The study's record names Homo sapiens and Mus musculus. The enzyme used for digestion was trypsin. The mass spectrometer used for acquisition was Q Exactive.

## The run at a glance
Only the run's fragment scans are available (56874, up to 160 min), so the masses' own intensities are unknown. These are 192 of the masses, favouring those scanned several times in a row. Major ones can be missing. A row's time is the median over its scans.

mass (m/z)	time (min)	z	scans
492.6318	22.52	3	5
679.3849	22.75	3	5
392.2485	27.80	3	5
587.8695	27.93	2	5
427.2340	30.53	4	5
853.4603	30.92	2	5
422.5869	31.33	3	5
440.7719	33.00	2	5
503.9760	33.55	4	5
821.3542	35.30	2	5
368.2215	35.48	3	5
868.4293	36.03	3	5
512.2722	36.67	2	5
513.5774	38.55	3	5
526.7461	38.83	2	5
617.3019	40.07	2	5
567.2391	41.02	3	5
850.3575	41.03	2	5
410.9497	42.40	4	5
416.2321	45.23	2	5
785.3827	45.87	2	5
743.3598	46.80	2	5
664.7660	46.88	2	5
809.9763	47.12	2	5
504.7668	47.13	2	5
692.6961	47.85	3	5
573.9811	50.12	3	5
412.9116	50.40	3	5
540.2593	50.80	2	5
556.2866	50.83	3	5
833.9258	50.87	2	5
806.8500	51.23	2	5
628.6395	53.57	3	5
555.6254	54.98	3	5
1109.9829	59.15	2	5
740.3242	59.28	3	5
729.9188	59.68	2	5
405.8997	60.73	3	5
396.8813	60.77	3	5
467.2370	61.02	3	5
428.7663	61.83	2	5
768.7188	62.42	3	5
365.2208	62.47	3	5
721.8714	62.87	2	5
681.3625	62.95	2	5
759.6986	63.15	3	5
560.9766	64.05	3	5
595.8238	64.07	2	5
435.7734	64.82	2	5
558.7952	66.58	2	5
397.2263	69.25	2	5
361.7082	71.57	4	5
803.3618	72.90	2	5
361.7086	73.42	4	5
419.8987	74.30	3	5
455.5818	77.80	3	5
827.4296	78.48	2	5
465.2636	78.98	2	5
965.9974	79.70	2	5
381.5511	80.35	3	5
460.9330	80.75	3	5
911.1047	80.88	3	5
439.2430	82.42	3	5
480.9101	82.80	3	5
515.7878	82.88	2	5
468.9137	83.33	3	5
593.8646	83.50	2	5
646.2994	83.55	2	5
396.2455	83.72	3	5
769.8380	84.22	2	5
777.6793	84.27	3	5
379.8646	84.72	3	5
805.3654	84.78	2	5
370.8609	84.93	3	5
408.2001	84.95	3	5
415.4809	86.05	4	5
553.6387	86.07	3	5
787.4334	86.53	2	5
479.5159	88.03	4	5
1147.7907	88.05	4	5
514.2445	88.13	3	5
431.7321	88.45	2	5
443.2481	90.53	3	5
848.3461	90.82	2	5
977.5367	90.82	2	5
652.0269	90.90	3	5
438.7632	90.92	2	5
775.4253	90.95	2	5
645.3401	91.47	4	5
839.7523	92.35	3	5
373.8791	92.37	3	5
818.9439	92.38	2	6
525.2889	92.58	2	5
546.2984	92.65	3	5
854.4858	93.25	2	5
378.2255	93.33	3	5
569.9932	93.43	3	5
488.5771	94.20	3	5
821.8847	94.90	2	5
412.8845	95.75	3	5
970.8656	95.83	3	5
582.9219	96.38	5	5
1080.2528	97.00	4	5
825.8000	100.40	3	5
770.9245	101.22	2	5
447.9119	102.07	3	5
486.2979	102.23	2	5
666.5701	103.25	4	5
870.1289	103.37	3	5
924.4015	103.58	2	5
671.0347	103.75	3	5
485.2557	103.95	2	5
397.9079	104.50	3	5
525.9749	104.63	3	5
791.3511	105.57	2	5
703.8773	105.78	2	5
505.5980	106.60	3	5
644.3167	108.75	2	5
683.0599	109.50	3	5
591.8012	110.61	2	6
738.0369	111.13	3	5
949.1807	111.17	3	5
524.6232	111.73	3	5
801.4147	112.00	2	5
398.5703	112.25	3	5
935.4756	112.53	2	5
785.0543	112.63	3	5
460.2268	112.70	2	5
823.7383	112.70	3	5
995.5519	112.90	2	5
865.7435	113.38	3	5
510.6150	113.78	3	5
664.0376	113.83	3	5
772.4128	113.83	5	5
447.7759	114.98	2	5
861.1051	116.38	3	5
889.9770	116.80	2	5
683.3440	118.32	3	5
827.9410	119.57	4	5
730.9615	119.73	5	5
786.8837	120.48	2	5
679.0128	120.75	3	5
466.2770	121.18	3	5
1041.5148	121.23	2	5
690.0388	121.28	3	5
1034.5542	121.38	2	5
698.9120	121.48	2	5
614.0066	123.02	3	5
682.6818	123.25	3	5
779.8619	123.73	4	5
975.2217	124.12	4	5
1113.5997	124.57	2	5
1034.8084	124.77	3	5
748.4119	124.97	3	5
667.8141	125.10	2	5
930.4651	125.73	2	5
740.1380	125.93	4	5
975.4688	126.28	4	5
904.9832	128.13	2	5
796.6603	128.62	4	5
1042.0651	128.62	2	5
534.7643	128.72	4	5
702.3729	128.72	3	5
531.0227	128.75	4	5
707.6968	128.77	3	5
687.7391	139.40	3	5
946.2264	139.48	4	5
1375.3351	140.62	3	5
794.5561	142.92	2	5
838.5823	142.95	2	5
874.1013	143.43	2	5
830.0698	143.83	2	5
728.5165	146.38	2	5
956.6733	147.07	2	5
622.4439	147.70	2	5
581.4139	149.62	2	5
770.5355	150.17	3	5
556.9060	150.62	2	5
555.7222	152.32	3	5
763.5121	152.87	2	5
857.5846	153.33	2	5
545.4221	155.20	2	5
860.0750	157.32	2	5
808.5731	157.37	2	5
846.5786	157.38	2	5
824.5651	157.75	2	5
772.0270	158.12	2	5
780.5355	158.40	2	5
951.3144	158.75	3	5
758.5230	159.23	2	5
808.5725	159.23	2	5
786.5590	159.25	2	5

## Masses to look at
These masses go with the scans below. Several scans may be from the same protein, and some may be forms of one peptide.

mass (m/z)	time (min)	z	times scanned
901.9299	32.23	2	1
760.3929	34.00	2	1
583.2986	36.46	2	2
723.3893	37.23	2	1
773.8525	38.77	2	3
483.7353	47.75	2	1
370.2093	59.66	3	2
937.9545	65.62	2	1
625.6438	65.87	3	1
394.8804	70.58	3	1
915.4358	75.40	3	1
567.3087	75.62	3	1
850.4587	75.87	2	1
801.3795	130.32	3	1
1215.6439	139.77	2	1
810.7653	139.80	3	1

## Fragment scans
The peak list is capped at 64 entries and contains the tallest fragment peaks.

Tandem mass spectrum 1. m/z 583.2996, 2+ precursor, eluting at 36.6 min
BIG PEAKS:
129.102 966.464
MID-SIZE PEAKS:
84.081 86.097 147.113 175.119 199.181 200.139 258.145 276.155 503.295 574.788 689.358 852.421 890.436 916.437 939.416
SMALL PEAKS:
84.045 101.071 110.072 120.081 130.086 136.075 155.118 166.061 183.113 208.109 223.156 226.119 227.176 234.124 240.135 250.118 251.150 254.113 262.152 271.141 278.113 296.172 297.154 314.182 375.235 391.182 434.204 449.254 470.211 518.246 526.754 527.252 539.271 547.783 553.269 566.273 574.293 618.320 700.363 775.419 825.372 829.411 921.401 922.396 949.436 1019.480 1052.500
Ions assigned:
- y1, 175.119
- y2, 262.152
- y3, 375.235
- y4, 503.295
- y5, 618.320
- y6, 689.358
- y7, 852.421
- y8, 966.464
- y9^2, 547.783
- b2, 200.139
- b3, 314.182
- y8-NH3, 949.436
- y9-NH3^2, 539.271
- b2-NH3, 183.113
- b3-H2O, 296.172
- b3-NH3, 297.154
- precursor-H2O^2, 574.293
- precursor-NH3^2, 574.788
- NY-CO internal, 250.118
- NY internal, 278.113
- immonium Q-NH3, 84.045
- immonium K-NH3, 84.081
- immonium L/I, 86.097
- immonium Q, 101.071
- immonium Y, 136.075
Best match: AKNYADQISR - 0.99
From: C-Jun-amino-terminal kinase-interacting protein 4 (SPAG9, O60271) (or a close relative)

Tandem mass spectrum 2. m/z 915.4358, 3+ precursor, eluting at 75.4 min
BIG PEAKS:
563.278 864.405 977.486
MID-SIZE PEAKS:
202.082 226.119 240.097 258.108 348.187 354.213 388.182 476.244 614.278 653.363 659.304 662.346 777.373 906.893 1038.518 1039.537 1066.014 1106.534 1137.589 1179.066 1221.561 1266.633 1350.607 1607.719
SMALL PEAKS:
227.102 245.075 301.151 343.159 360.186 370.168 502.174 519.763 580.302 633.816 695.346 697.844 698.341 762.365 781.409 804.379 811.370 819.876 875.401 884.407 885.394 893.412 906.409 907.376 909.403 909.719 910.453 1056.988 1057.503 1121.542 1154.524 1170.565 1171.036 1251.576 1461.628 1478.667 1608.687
Ions assigned:
- y4, 348.187
- y5, 476.244
- y6, 563.278
- y7, 662.346
- y8, 777.373
- y9, 864.405
- y10, 977.486
- y11, 1106.534
- y12, 1221.561
- y13, 1350.607
- y14, 1478.667
- y15, 1607.719
- y20^2, 1066.014
- y22^2, 1179.066
- b3, 301.151
- b4, 388.182
- b6, 614.278
- b10, 1038.518
- b10^2, 519.763
- b11, 1137.589
- b12, 1266.633
- b12^2, 633.816
- b13^2, 697.844
- b14^2, 762.365
- b15^2, 819.876
- b16^2, 884.407
- y14-NH3, 1461.628
- y20-H2O^2, 1056.988
- y20-NH3^2, 1057.503
- y21-H2O^2, 1121.542
- b4-H2O, 370.168
- b15-NH3^2, 811.370
- b16-H2O^2, 875.401
- a4, 360.186
- SN internal, 202.082
- PQ internal, 226.119
- PE internal, 227.102
- EQ-H2O internal, 240.097
- ED internal, 245.075
- EQ internal, 258.108
- PQK internal, 354.213
- EQED internal, 502.174
- PQKAVE internal, 653.363
- b13^2 isotope, 698.341
Best match: VSNSPEPQKAVEQEDELSDVSQGGSK - 0.99
From: C-Jun-amino-terminal kinase-interacting protein 4 (SPAG9, O60271)

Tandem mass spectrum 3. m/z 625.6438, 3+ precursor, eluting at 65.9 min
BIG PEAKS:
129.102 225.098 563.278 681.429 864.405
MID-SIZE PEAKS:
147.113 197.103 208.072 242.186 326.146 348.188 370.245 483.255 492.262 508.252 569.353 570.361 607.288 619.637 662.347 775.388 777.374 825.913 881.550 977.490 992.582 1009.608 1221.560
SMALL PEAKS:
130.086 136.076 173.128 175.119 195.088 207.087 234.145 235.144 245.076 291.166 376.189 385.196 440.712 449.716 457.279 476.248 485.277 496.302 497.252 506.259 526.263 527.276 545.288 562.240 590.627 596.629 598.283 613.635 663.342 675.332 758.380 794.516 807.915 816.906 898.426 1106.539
Ions assigned:
- y1, 147.113
- y2, 234.145
- y3, 291.166
- y4, 348.188
- y5, 476.248
- y6, 563.278
- y7, 662.347
- y8, 777.374
- y9, 864.405
- y10, 977.490
- y11, 1106.539
- y12, 1221.560
- y13^2, 675.332
- y15^2, 775.388
- y16^2, 825.913
- y17^3, 596.629
- b2, 225.098
- b3, 326.146
- b5, 526.263
- b7^2, 385.196
- b8, 898.426
- b8^2, 449.716
- b9^2, 506.259
- b11^2, 607.288
- y1-H2O, 129.102
- y1-NH3, 130.086
- y16-H2O^2, 816.906
- b2-H2O, 207.087
- b5-H2O, 508.252
- b7-H2O^2, 376.189
- b8-H2O^2, 440.712
- b9-H2O^2, 497.252
- b11-H2O^2, 598.283
- a2, 197.103
- precursor-H2O^3, 619.637
- DE internal, 245.076
Best match: SHTSLKDELSDVSQGGSK - 0.99
From: a variant or close relative of C-Jun-amino-terminal kinase-interacting protein 4 (SPAG9, O60271)
Looks chimeric with: LKQSLPPGLAVK, 2+, precursor 625.90. Ions: b2 242.186, b3 370.245, b4 457.279, b5 570.361, y7 681.429, y8 794.516, y9 881.550, y10 1009.608

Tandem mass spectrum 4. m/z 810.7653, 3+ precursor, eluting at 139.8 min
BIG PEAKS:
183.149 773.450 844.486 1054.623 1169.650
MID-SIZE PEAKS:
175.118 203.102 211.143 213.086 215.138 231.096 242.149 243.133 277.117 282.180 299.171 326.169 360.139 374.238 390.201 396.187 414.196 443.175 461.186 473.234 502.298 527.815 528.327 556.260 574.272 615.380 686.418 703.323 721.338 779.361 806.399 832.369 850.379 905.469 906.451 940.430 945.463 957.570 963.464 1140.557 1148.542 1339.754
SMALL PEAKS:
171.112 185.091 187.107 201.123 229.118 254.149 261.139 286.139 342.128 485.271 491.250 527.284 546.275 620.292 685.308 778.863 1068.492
Ions assigned:
- y3, 374.238
- y4, 502.298
- y5, 615.380
- y6, 686.418
- y7, 773.450
- y8, 844.486
- y9, 957.570
- y10, 1054.623
- y10^2, 527.815
- y11, 1169.650
- y13, 1339.754
- b2, 231.096
- b3, 360.139
- b4, 461.186
- b5, 574.272
- b6, 721.338
- b7, 850.379
- b8, 963.464
- b10, 1148.542
- y4-NH3, 485.271
- b2-H2O, 213.086
- b3-H2O, 342.128
- b4-H2O, 443.175
- b5-H2O, 556.260
- b6-H2O, 703.323
- b7-H2O, 832.369
- a2, 203.102
- a5, 546.275
- GI internal, 171.112
- PI-CO internal, 183.149
- ID-CO internal, 201.123
- PI internal, 211.143
- TL internal, 215.138
- ID internal, 229.118
- IQ internal, 242.149
- EI internal, 243.133
- FE internal, 277.117
- PIA internal, 282.180
- GID internal, 286.139
- IQG internal, 299.171
- IDP internal, 326.169
- LFE internal, 390.201
- QGID internal, 414.196
- ETLF internal, 491.250
Best match: TEETLFEIQGIDPIASAIQNLK - 0.99
From: TRAF family member-associated NF-kappa-B activator (TANK, Q92844)

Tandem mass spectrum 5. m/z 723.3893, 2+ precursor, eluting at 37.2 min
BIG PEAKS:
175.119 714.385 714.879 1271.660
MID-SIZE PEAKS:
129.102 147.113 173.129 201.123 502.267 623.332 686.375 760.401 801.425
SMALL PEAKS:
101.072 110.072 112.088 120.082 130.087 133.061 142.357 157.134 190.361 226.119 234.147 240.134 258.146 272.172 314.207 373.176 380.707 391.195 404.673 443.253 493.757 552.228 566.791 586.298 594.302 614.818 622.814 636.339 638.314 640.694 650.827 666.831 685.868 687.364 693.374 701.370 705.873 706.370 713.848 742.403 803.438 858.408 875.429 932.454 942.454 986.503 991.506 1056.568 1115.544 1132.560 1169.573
Ions assigned:
- y1, 175.119
- y3, 391.195
- y6, 760.401
- y6^2, 380.707
- y7, 875.429
- y8^2, 502.267
- y9, 1132.560
- y9^2, 566.791
- y10^2, 623.332
- b2, 201.123
- b3, 314.207
- b4, 443.253
- b6, 686.375
- b11, 1271.660
- b11^2, 636.339
- y6-H2O, 742.403
- y7-NH3, 858.408
- y8-NH3, 986.503
- y8-NH3^2, 493.757
- y9-NH3, 1115.544
- y10-NH3^2, 614.818
- a2, 173.129
- precursor-H2O^2, 714.385
- precursor-NH3^2, 714.879
- EK-H2O internal, 240.134
- EK internal, 258.146
- immonium R-NH3, 112.088
Best match: SLIEKDVNRTDR - 0.99
From: TBC1 domain family member 15 (TBC1D15, Q8TC07)

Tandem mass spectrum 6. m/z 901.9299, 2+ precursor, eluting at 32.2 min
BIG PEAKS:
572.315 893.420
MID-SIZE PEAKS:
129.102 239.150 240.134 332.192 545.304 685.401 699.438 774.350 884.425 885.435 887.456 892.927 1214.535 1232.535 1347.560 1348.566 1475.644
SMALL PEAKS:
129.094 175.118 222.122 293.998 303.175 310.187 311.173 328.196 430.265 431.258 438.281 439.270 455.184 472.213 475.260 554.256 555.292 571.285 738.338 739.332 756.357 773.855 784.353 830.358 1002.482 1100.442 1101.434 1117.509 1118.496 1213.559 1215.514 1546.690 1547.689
Ions assigned:
- y1, 175.118
- y2, 303.175
- y4, 475.260
- y5, 572.315
- y6, 685.401
- y8, 887.456
- y9, 1002.482
- y10, 1117.509
- y11, 1232.535
- y12, 1347.560
- y13, 1475.644
- y13^2, 738.338
- y14, 1546.690
- y14^2, 773.855
- b3, 328.196
- y5-NH3, 555.292
- y11-NH3, 1215.514
- b2-H2O, 239.150
- b2-NH3, 240.134
- b3-H2O, 310.187
- b3-NH3, 311.173
- b4-H2O, 438.281
- b4-NH3, 439.270
- b7-NH3, 784.353
- b10-H2O, 1100.442
- b10-NH3, 1101.434
- precursor-H2O^2, 892.927
- precursor-NH3^2, 893.420
- y12 isotope, 1348.566
- y14 isotope, 1547.689
Best match: QKAKDDDDSDIPTAQR - 0.99
From: C-Jun-amino-terminal kinase-interacting protein 4 (SPAG9, O60271)

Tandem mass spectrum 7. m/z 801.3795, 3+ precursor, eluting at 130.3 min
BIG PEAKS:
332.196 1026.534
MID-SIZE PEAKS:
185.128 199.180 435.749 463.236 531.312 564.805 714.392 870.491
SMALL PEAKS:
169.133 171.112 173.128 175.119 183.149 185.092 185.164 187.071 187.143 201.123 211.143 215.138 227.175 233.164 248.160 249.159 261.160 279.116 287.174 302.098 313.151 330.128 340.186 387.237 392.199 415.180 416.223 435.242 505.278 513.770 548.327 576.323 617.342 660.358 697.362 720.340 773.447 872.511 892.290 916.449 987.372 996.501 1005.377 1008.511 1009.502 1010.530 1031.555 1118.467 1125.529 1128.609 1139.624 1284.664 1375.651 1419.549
Ions assigned:
- y2, 248.160
- y5, 531.312
- y6, 660.358
- y7, 773.447
- y8, 870.491
- y8^2, 435.749
- y12, 1284.664
- b9, 892.290
- b10, 1005.377
- b11, 1118.467
- b14, 1419.549
- b10-H2O, 987.372
- GDE internal, 302.098
- PLE internal, 340.186
- LGED internal, 415.180
Best match: MGDEGGESELLGEDLPLEPSVTK - 0.90
From: C-Jun-amino-terminal kinase-interacting protein 4 (SPAG9, O60271)
Looks chimeric with: AIFMIPTNPPPTFR, 2+, precursor 801.43. Ions: y1 175.119, b2 185.128, b3 332.196, b4 463.236, b5 576.323, y5 617.342, y6 714.392, y9 1026.534, y10 1139.624

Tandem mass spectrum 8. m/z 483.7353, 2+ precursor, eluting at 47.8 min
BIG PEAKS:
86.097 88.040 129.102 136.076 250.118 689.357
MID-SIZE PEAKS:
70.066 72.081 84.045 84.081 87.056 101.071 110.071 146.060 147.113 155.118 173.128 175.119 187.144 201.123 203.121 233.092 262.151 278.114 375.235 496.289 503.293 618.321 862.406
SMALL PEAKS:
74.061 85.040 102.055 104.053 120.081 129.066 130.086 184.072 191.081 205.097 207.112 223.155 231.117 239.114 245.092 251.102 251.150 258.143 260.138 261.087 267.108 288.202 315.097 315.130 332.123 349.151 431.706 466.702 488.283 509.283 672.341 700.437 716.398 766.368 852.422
Against scan 1, the neutral mass is about 199.13 Da lighter. Recurring here: scan 1's y1, y2, y3, y4, y5, y6 and y7.
Ions assigned:
- y1, 175.119
- y2, 262.151
- y3, 375.235
- y4, 503.293
- y5, 618.321
- y6, 689.357
- y7, 852.422
- b2, 278.114
- b3, 349.151
- b2-NH3, 261.087
- b3-NH3, 332.123
- a1, 87.056
- a2, 250.118
- IS-CO internal, 173.128
- IS internal, 201.123
- ADQ internal, 315.130
- immonium Q-NH3, 84.045
- immonium L/I, 86.097
- immonium D, 88.040
- immonium Q, 101.071
- immonium Y, 136.076
Best match: NYADQISR - 0.99
From: C-Jun-amino-terminal kinase-interacting protein 4 (SPAG9, O60271) (or a close relative)

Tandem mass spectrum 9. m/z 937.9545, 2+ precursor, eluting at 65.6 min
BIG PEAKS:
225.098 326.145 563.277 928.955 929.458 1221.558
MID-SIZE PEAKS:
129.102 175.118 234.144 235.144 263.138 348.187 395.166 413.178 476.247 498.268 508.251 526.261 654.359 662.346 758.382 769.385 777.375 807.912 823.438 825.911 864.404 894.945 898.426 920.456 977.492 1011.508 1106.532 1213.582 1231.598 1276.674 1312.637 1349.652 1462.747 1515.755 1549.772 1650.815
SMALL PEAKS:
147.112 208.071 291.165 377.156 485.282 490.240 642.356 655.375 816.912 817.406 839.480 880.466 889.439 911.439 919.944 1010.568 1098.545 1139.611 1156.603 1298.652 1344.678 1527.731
Same neutral mass as scan 3, at another charge and at about the same time. Recurring here: that scan's y6, y7, y8, y9, y10, y11, y12 and y16^2.
Ions assigned:
- y1, 147.112
- y2, 234.144
- y3, 291.165
- y4, 348.187
- y5, 476.247
- y6, 563.277
- y7, 662.346
- y8, 777.375
- y9, 864.404
- y10, 977.492
- y11, 1106.532
- y12, 1221.558
- y13, 1349.652
- y14, 1462.747
- y15, 1549.772
- y16, 1650.815
- y16^2, 825.911
- b2, 225.098
- b3, 326.145
- b4, 413.178
- b5, 526.261
- b6, 654.359
- b7, 769.385
- b8, 898.426
- b9, 1011.508
- b10, 1098.545
- b12, 1312.637
- b14, 1527.731
- y1-H2O, 129.102
- y16-H2O^2, 816.912
- y16-NH3^2, 817.406
- b4-H2O, 395.166
- b5-H2O, 508.251
- a5, 498.268
- precursor-H2O^2, 928.955
- precursor-H2O^2 isotope, 929.458
Best match: SHTSLKDELSDVSQGGSK - 0.99
From: a variant or close relative of C-Jun-amino-terminal kinase-interacting protein 4 (SPAG9, O60271)

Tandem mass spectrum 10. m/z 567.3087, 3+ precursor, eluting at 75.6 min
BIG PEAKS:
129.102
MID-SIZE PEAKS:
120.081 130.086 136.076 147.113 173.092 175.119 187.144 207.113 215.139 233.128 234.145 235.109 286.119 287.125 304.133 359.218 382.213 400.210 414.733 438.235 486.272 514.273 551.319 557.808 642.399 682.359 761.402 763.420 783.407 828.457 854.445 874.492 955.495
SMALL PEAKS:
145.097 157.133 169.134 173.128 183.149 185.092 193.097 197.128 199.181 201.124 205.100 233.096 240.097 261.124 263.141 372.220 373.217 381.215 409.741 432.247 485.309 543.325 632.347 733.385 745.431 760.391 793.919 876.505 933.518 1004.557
Ions assigned:
- y1, 147.113
- y2, 234.145
- y3, 381.215
- y4, 438.235
- y5, 551.319
- y6, 682.359
- y7, 783.407
- y8, 854.445
- y9, 955.495
- y14^2, 793.919
- b4, 485.309
- b6, 745.431
- b6^2, 373.217
- y1-H2O, 129.102
- y1-NH3, 130.086
- b7-H2O, 828.457
- b7-H2O^2, 414.733
- ATM internal, 304.133
- immonium F, 120.081
- immonium Y, 136.076
Best match: IKKDPYTATMIGFSK - 0.99
From: TBC1 domain family member 15 (TBC1D15, Q8TC07)

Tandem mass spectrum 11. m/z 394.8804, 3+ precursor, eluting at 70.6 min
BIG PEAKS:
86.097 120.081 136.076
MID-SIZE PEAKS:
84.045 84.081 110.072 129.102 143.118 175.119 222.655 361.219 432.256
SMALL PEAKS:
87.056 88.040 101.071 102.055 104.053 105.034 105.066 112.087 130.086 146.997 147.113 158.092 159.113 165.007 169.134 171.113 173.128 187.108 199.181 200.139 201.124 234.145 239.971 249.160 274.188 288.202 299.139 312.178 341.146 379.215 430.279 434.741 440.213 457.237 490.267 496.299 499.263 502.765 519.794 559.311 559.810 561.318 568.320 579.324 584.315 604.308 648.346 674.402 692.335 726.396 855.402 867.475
Ions assigned:
- y1, 175.119
- y2, 274.188
- y3, 361.219
- y4, 432.256
- y5, 579.324
- y6, 726.396
- b4, 457.237
- b5, 604.308
- y1-NH3, 158.092
- y5-H2O, 561.318
- b3-NH3, 341.146
- b4-NH3, 440.213
- a1, 87.056
- DKVF internal, 490.267
- immonium K-NH3, 84.081
- immonium D, 88.040
- immonium R-NH3, 112.087
- immonium F, 120.081
Best match: NDKVFFASVR - 0.99
From: Misshapen-like kinase 1 (MINK1, Q8N4C8) (or a close relative)

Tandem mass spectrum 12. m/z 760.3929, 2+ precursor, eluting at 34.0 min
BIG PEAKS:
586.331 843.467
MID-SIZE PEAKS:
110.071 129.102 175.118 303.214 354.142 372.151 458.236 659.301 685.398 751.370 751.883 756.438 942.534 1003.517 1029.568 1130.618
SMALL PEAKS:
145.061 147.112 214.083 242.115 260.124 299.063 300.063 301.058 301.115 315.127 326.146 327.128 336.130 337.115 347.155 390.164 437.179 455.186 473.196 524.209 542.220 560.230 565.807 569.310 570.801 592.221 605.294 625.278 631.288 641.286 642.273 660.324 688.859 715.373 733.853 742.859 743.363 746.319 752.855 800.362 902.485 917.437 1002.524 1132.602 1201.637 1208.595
Ions assigned:
- y1, 147.112
- y2, 303.214
- y5, 586.331
- y6, 685.398
- y7, 756.438
- y8, 843.467
- y9, 942.534
- y10, 1029.568
- y11, 1130.618
- y11^2, 565.807
- y12, 1201.637
- b2, 145.061
- b5, 390.164
- y1-H2O, 129.102
- y5-NH3, 569.310
- b3-H2O, 214.083
- b4-H2O, 301.115
- b5-H2O, 372.151
- b6-H2O, 473.196
- b7-H2O, 560.230
- b8-H2O, 659.301
- precursor-NH3^2, 751.883
- SAT-H2O internal, 242.115
- SAT internal, 260.124
- SSAT internal, 347.155
Best match: GSSSATSVSAVPADRK - 0.99
From: Zinc finger protein 185 (ZNF185, O15231)

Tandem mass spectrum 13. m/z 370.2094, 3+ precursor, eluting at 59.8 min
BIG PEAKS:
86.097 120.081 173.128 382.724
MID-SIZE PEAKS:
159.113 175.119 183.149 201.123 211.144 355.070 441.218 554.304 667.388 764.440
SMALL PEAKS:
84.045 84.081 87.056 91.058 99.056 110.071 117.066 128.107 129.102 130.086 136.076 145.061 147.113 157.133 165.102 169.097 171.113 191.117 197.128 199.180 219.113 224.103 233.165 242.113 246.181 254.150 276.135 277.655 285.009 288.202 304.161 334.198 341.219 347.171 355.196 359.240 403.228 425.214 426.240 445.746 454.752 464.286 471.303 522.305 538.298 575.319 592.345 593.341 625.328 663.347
Ions assigned:
- y1, 175.119
- y2, 304.161
- y3, 441.218
- y4, 554.304
- y4^2, 277.655
- y5, 667.388
- y5^2, 334.198
- y6, 764.440
- y6^2, 382.724
- y7^2, 426.240
- y8^2, 454.752
- b2, 201.123
- b8^2, 403.228
- y8-H2O^2, 445.746
- a2, 173.128
- GS-CO internal, 117.066
- GS internal, 145.061
- LG internal, 171.113
- PL-CO internal, 183.149
- PL internal, 211.144
- GSP-H2O internal, 224.103
- GSP internal, 242.113
- LGSP internal, 355.196
- immonium E-H2O, 84.045
- immonium L/I, 86.097
- immonium H, 110.071
Best match: SLGSPLLHER - 0.99
From: TRAF family member-associated NF-kappa-B activator (TANK, Q92844)

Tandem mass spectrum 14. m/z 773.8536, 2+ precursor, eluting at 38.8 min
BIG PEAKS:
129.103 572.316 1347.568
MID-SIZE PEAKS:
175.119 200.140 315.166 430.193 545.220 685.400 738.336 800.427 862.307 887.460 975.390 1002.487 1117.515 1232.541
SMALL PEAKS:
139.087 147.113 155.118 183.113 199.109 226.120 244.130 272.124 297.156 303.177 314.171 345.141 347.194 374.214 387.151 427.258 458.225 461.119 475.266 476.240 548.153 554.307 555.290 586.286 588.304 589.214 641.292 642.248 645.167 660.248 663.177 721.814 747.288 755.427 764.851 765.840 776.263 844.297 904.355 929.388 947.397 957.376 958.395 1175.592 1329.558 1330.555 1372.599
Against scan 6, the neutral mass is about 256.15 Da lighter. Recurring here: scan 6's y5, y6, y8, y9, y10, y11, y12 and y13^2.
Ions assigned:
- y1, 175.119
- y2, 303.177
- y3, 374.214
- y4, 475.266
- y5, 572.316
- y6, 685.400
- y7, 800.427
- y8, 887.460
- y9, 1002.487
- y10, 1117.515
- y11, 1232.541
- y12, 1347.568
- y13^2, 738.336
- b2, 200.140
- b3, 315.166
- b4, 430.193
- b5, 545.220
- b6, 660.248
- b8, 862.307
- b9, 975.390
- b13, 1372.599
- y5-H2O, 554.307
- y5-NH3, 555.290
- y12-H2O, 1329.558
- b2-NH3, 183.113
- b3-H2O, 297.156
- b8-H2O, 844.297
- b9-H2O, 957.376
- a9, 947.397
- precursor-H2O^2, 764.851
- PT internal, 199.109
- KD internal, 244.130
- DDDD internal, 461.119
- y12-H2O isotope, 1330.555
Best match: AKDDDDSDIPTAQR - 0.99
From: C-Jun-amino-terminal kinase-interacting protein 4 (SPAG9, O60271)

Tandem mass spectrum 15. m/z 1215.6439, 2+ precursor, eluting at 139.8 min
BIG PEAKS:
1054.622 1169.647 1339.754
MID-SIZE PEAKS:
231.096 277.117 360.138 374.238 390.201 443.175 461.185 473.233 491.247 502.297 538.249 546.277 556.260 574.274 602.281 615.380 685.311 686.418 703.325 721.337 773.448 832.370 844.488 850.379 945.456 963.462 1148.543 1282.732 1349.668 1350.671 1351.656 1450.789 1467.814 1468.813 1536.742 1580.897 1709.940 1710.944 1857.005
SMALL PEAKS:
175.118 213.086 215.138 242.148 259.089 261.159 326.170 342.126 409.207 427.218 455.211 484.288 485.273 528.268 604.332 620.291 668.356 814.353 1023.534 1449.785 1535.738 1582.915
Same neutral mass as scan 4, in a different charge state and at about the same time. Recurring here: scan 4's y4, y5, y6, y7, y8, y10, y11 and y13.
Ions assigned:
- y3, 374.238
- y4, 502.297
- y5, 615.380
- y6, 686.418
- y7, 773.448
- y8, 844.488
- y10, 1054.622
- y11, 1169.647
- y12, 1282.732
- y13, 1339.754
- y14, 1467.814
- y15, 1580.897
- y16, 1709.940
- y17, 1857.005
- b2, 231.096
- b3, 360.138
- b4, 461.185
- b5, 574.274
- b6, 721.337
- b7, 850.379
- b8, 963.462
- b10, 1148.543
- y4-H2O, 484.288
- y4-NH3, 485.273
- y14-NH3, 1450.789
- b2-H2O, 213.086
- b3-H2O, 342.126
- b4-H2O, 443.175
- b5-H2O, 556.260
- b6-H2O, 703.325
- b7-H2O, 832.370
- b8-H2O, 945.456
- a5, 546.277
- TL internal, 215.138
- IQ internal, 242.148
- LF internal, 261.159
- FE internal, 277.117
- IDP internal, 326.170
- LFE internal, 390.201
- ETLF internal, 491.247
- y14 isotope, 1468.813
- y16 isotope, 1710.944
Best match: TEETLFEIQGIDPIASAIQNLK - 0.99
From: TRAF family member-associated NF-kappa-B activator (TANK, Q92844)

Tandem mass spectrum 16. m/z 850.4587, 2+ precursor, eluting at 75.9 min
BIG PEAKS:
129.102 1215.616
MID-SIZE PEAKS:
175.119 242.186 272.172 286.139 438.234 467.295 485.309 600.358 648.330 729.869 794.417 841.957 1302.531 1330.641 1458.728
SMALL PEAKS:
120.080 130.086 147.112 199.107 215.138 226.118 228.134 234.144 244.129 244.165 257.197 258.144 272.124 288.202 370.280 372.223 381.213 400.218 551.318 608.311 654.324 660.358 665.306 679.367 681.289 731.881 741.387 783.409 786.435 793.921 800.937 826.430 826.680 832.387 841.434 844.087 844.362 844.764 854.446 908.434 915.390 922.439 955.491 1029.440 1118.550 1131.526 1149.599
Same neutral mass as scan 10, in a different charge state and at about the same time. Recurring here: scan 10's y2, y3, y4, y5, y7, y8, y9 and y14^2.
Ions assigned:
- y1, 147.112
- y2, 234.144
- y3, 381.213
- y4, 438.234
- y5, 551.318
- y7, 783.409
- y8, 854.446
- y9, 955.491
- y10, 1118.550
- y11, 1215.616
- y11^2, 608.311
- y12, 1330.641
- y13, 1458.728
- y13^2, 729.869
- y14^2, 793.921
- b2, 242.186
- b3, 370.280
- b4, 485.309
- b10, 1149.599
- b12^2, 660.358
- y1-H2O, 129.102
- y1-NH3, 130.086
- b4-H2O, 467.295
- precursor-NH3^2, 841.957
- KD internal, 244.129
- KK internal, 257.197
- KKD internal, 372.223
- immonium F, 120.080
- y14^2 isotope, 794.417
Best match: IKKDPYTATMIGFSK - 0.99
From: TBC1 domain family member 15 (TBC1D15, Q8TC07)

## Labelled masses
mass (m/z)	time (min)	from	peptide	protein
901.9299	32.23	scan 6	QKAKDDDDSDIPTAQR	SPAG9
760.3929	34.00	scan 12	GSSSATSVSAVPADRK	ZNF185
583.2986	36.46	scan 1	AKNYADQISR	SPAG9 (or a close relative)
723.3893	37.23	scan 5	SLIEKDVNRTDR	TBC1D15
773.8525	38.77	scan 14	AKDDDDSDIPTAQR	SPAG9
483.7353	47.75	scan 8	NYADQISR	SPAG9 (or a close relative)
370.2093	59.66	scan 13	SLGSPLLHER	TANK
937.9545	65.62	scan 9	SHTSLKDELSDVSQGGSK	a variant or close relative of SPAG9
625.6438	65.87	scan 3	SHTSLKDELSDVSQGGSK	a variant or close relative of SPAG9
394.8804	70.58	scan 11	NDKVFFASVR	MINK1 (or a close relative)
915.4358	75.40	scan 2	VSNSPEPQKAVEQEDELSDVSQGGSK	SPAG9
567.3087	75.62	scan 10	IKKDPYTATMIGFSK	TBC1D15
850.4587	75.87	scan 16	IKKDPYTATMIGFSK	TBC1D15
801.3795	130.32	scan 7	MGDEGGESELLGEDLPLEPSVTK	SPAG9
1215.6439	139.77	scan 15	TEETLFEIQGIDPIASAIQNLK	TANK
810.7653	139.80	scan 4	TEETLFEIQGIDPIASAIQNLK	TANK

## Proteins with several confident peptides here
- Scans 1, 2, 3, 6, 7, 8, 9 and 14: 7 peptides of C-Jun-amino-terminal kinase-interacting protein 4 (SPAG9, O60271) or of its close relatives.
- Scans 4, 13 and 15: 2 peptides of TRAF family member-associated NF-kappa-B activator (TANK, Q92844). These scans cover residues 126-135 and 283-304 of its 425 residues.
- Scans 5, 10 and 16: 2 peptides of TBC1 domain family member 15 (TBC1D15, Q8TC07). These scans cover residues 238-252 and 409-420 of its 691 residues.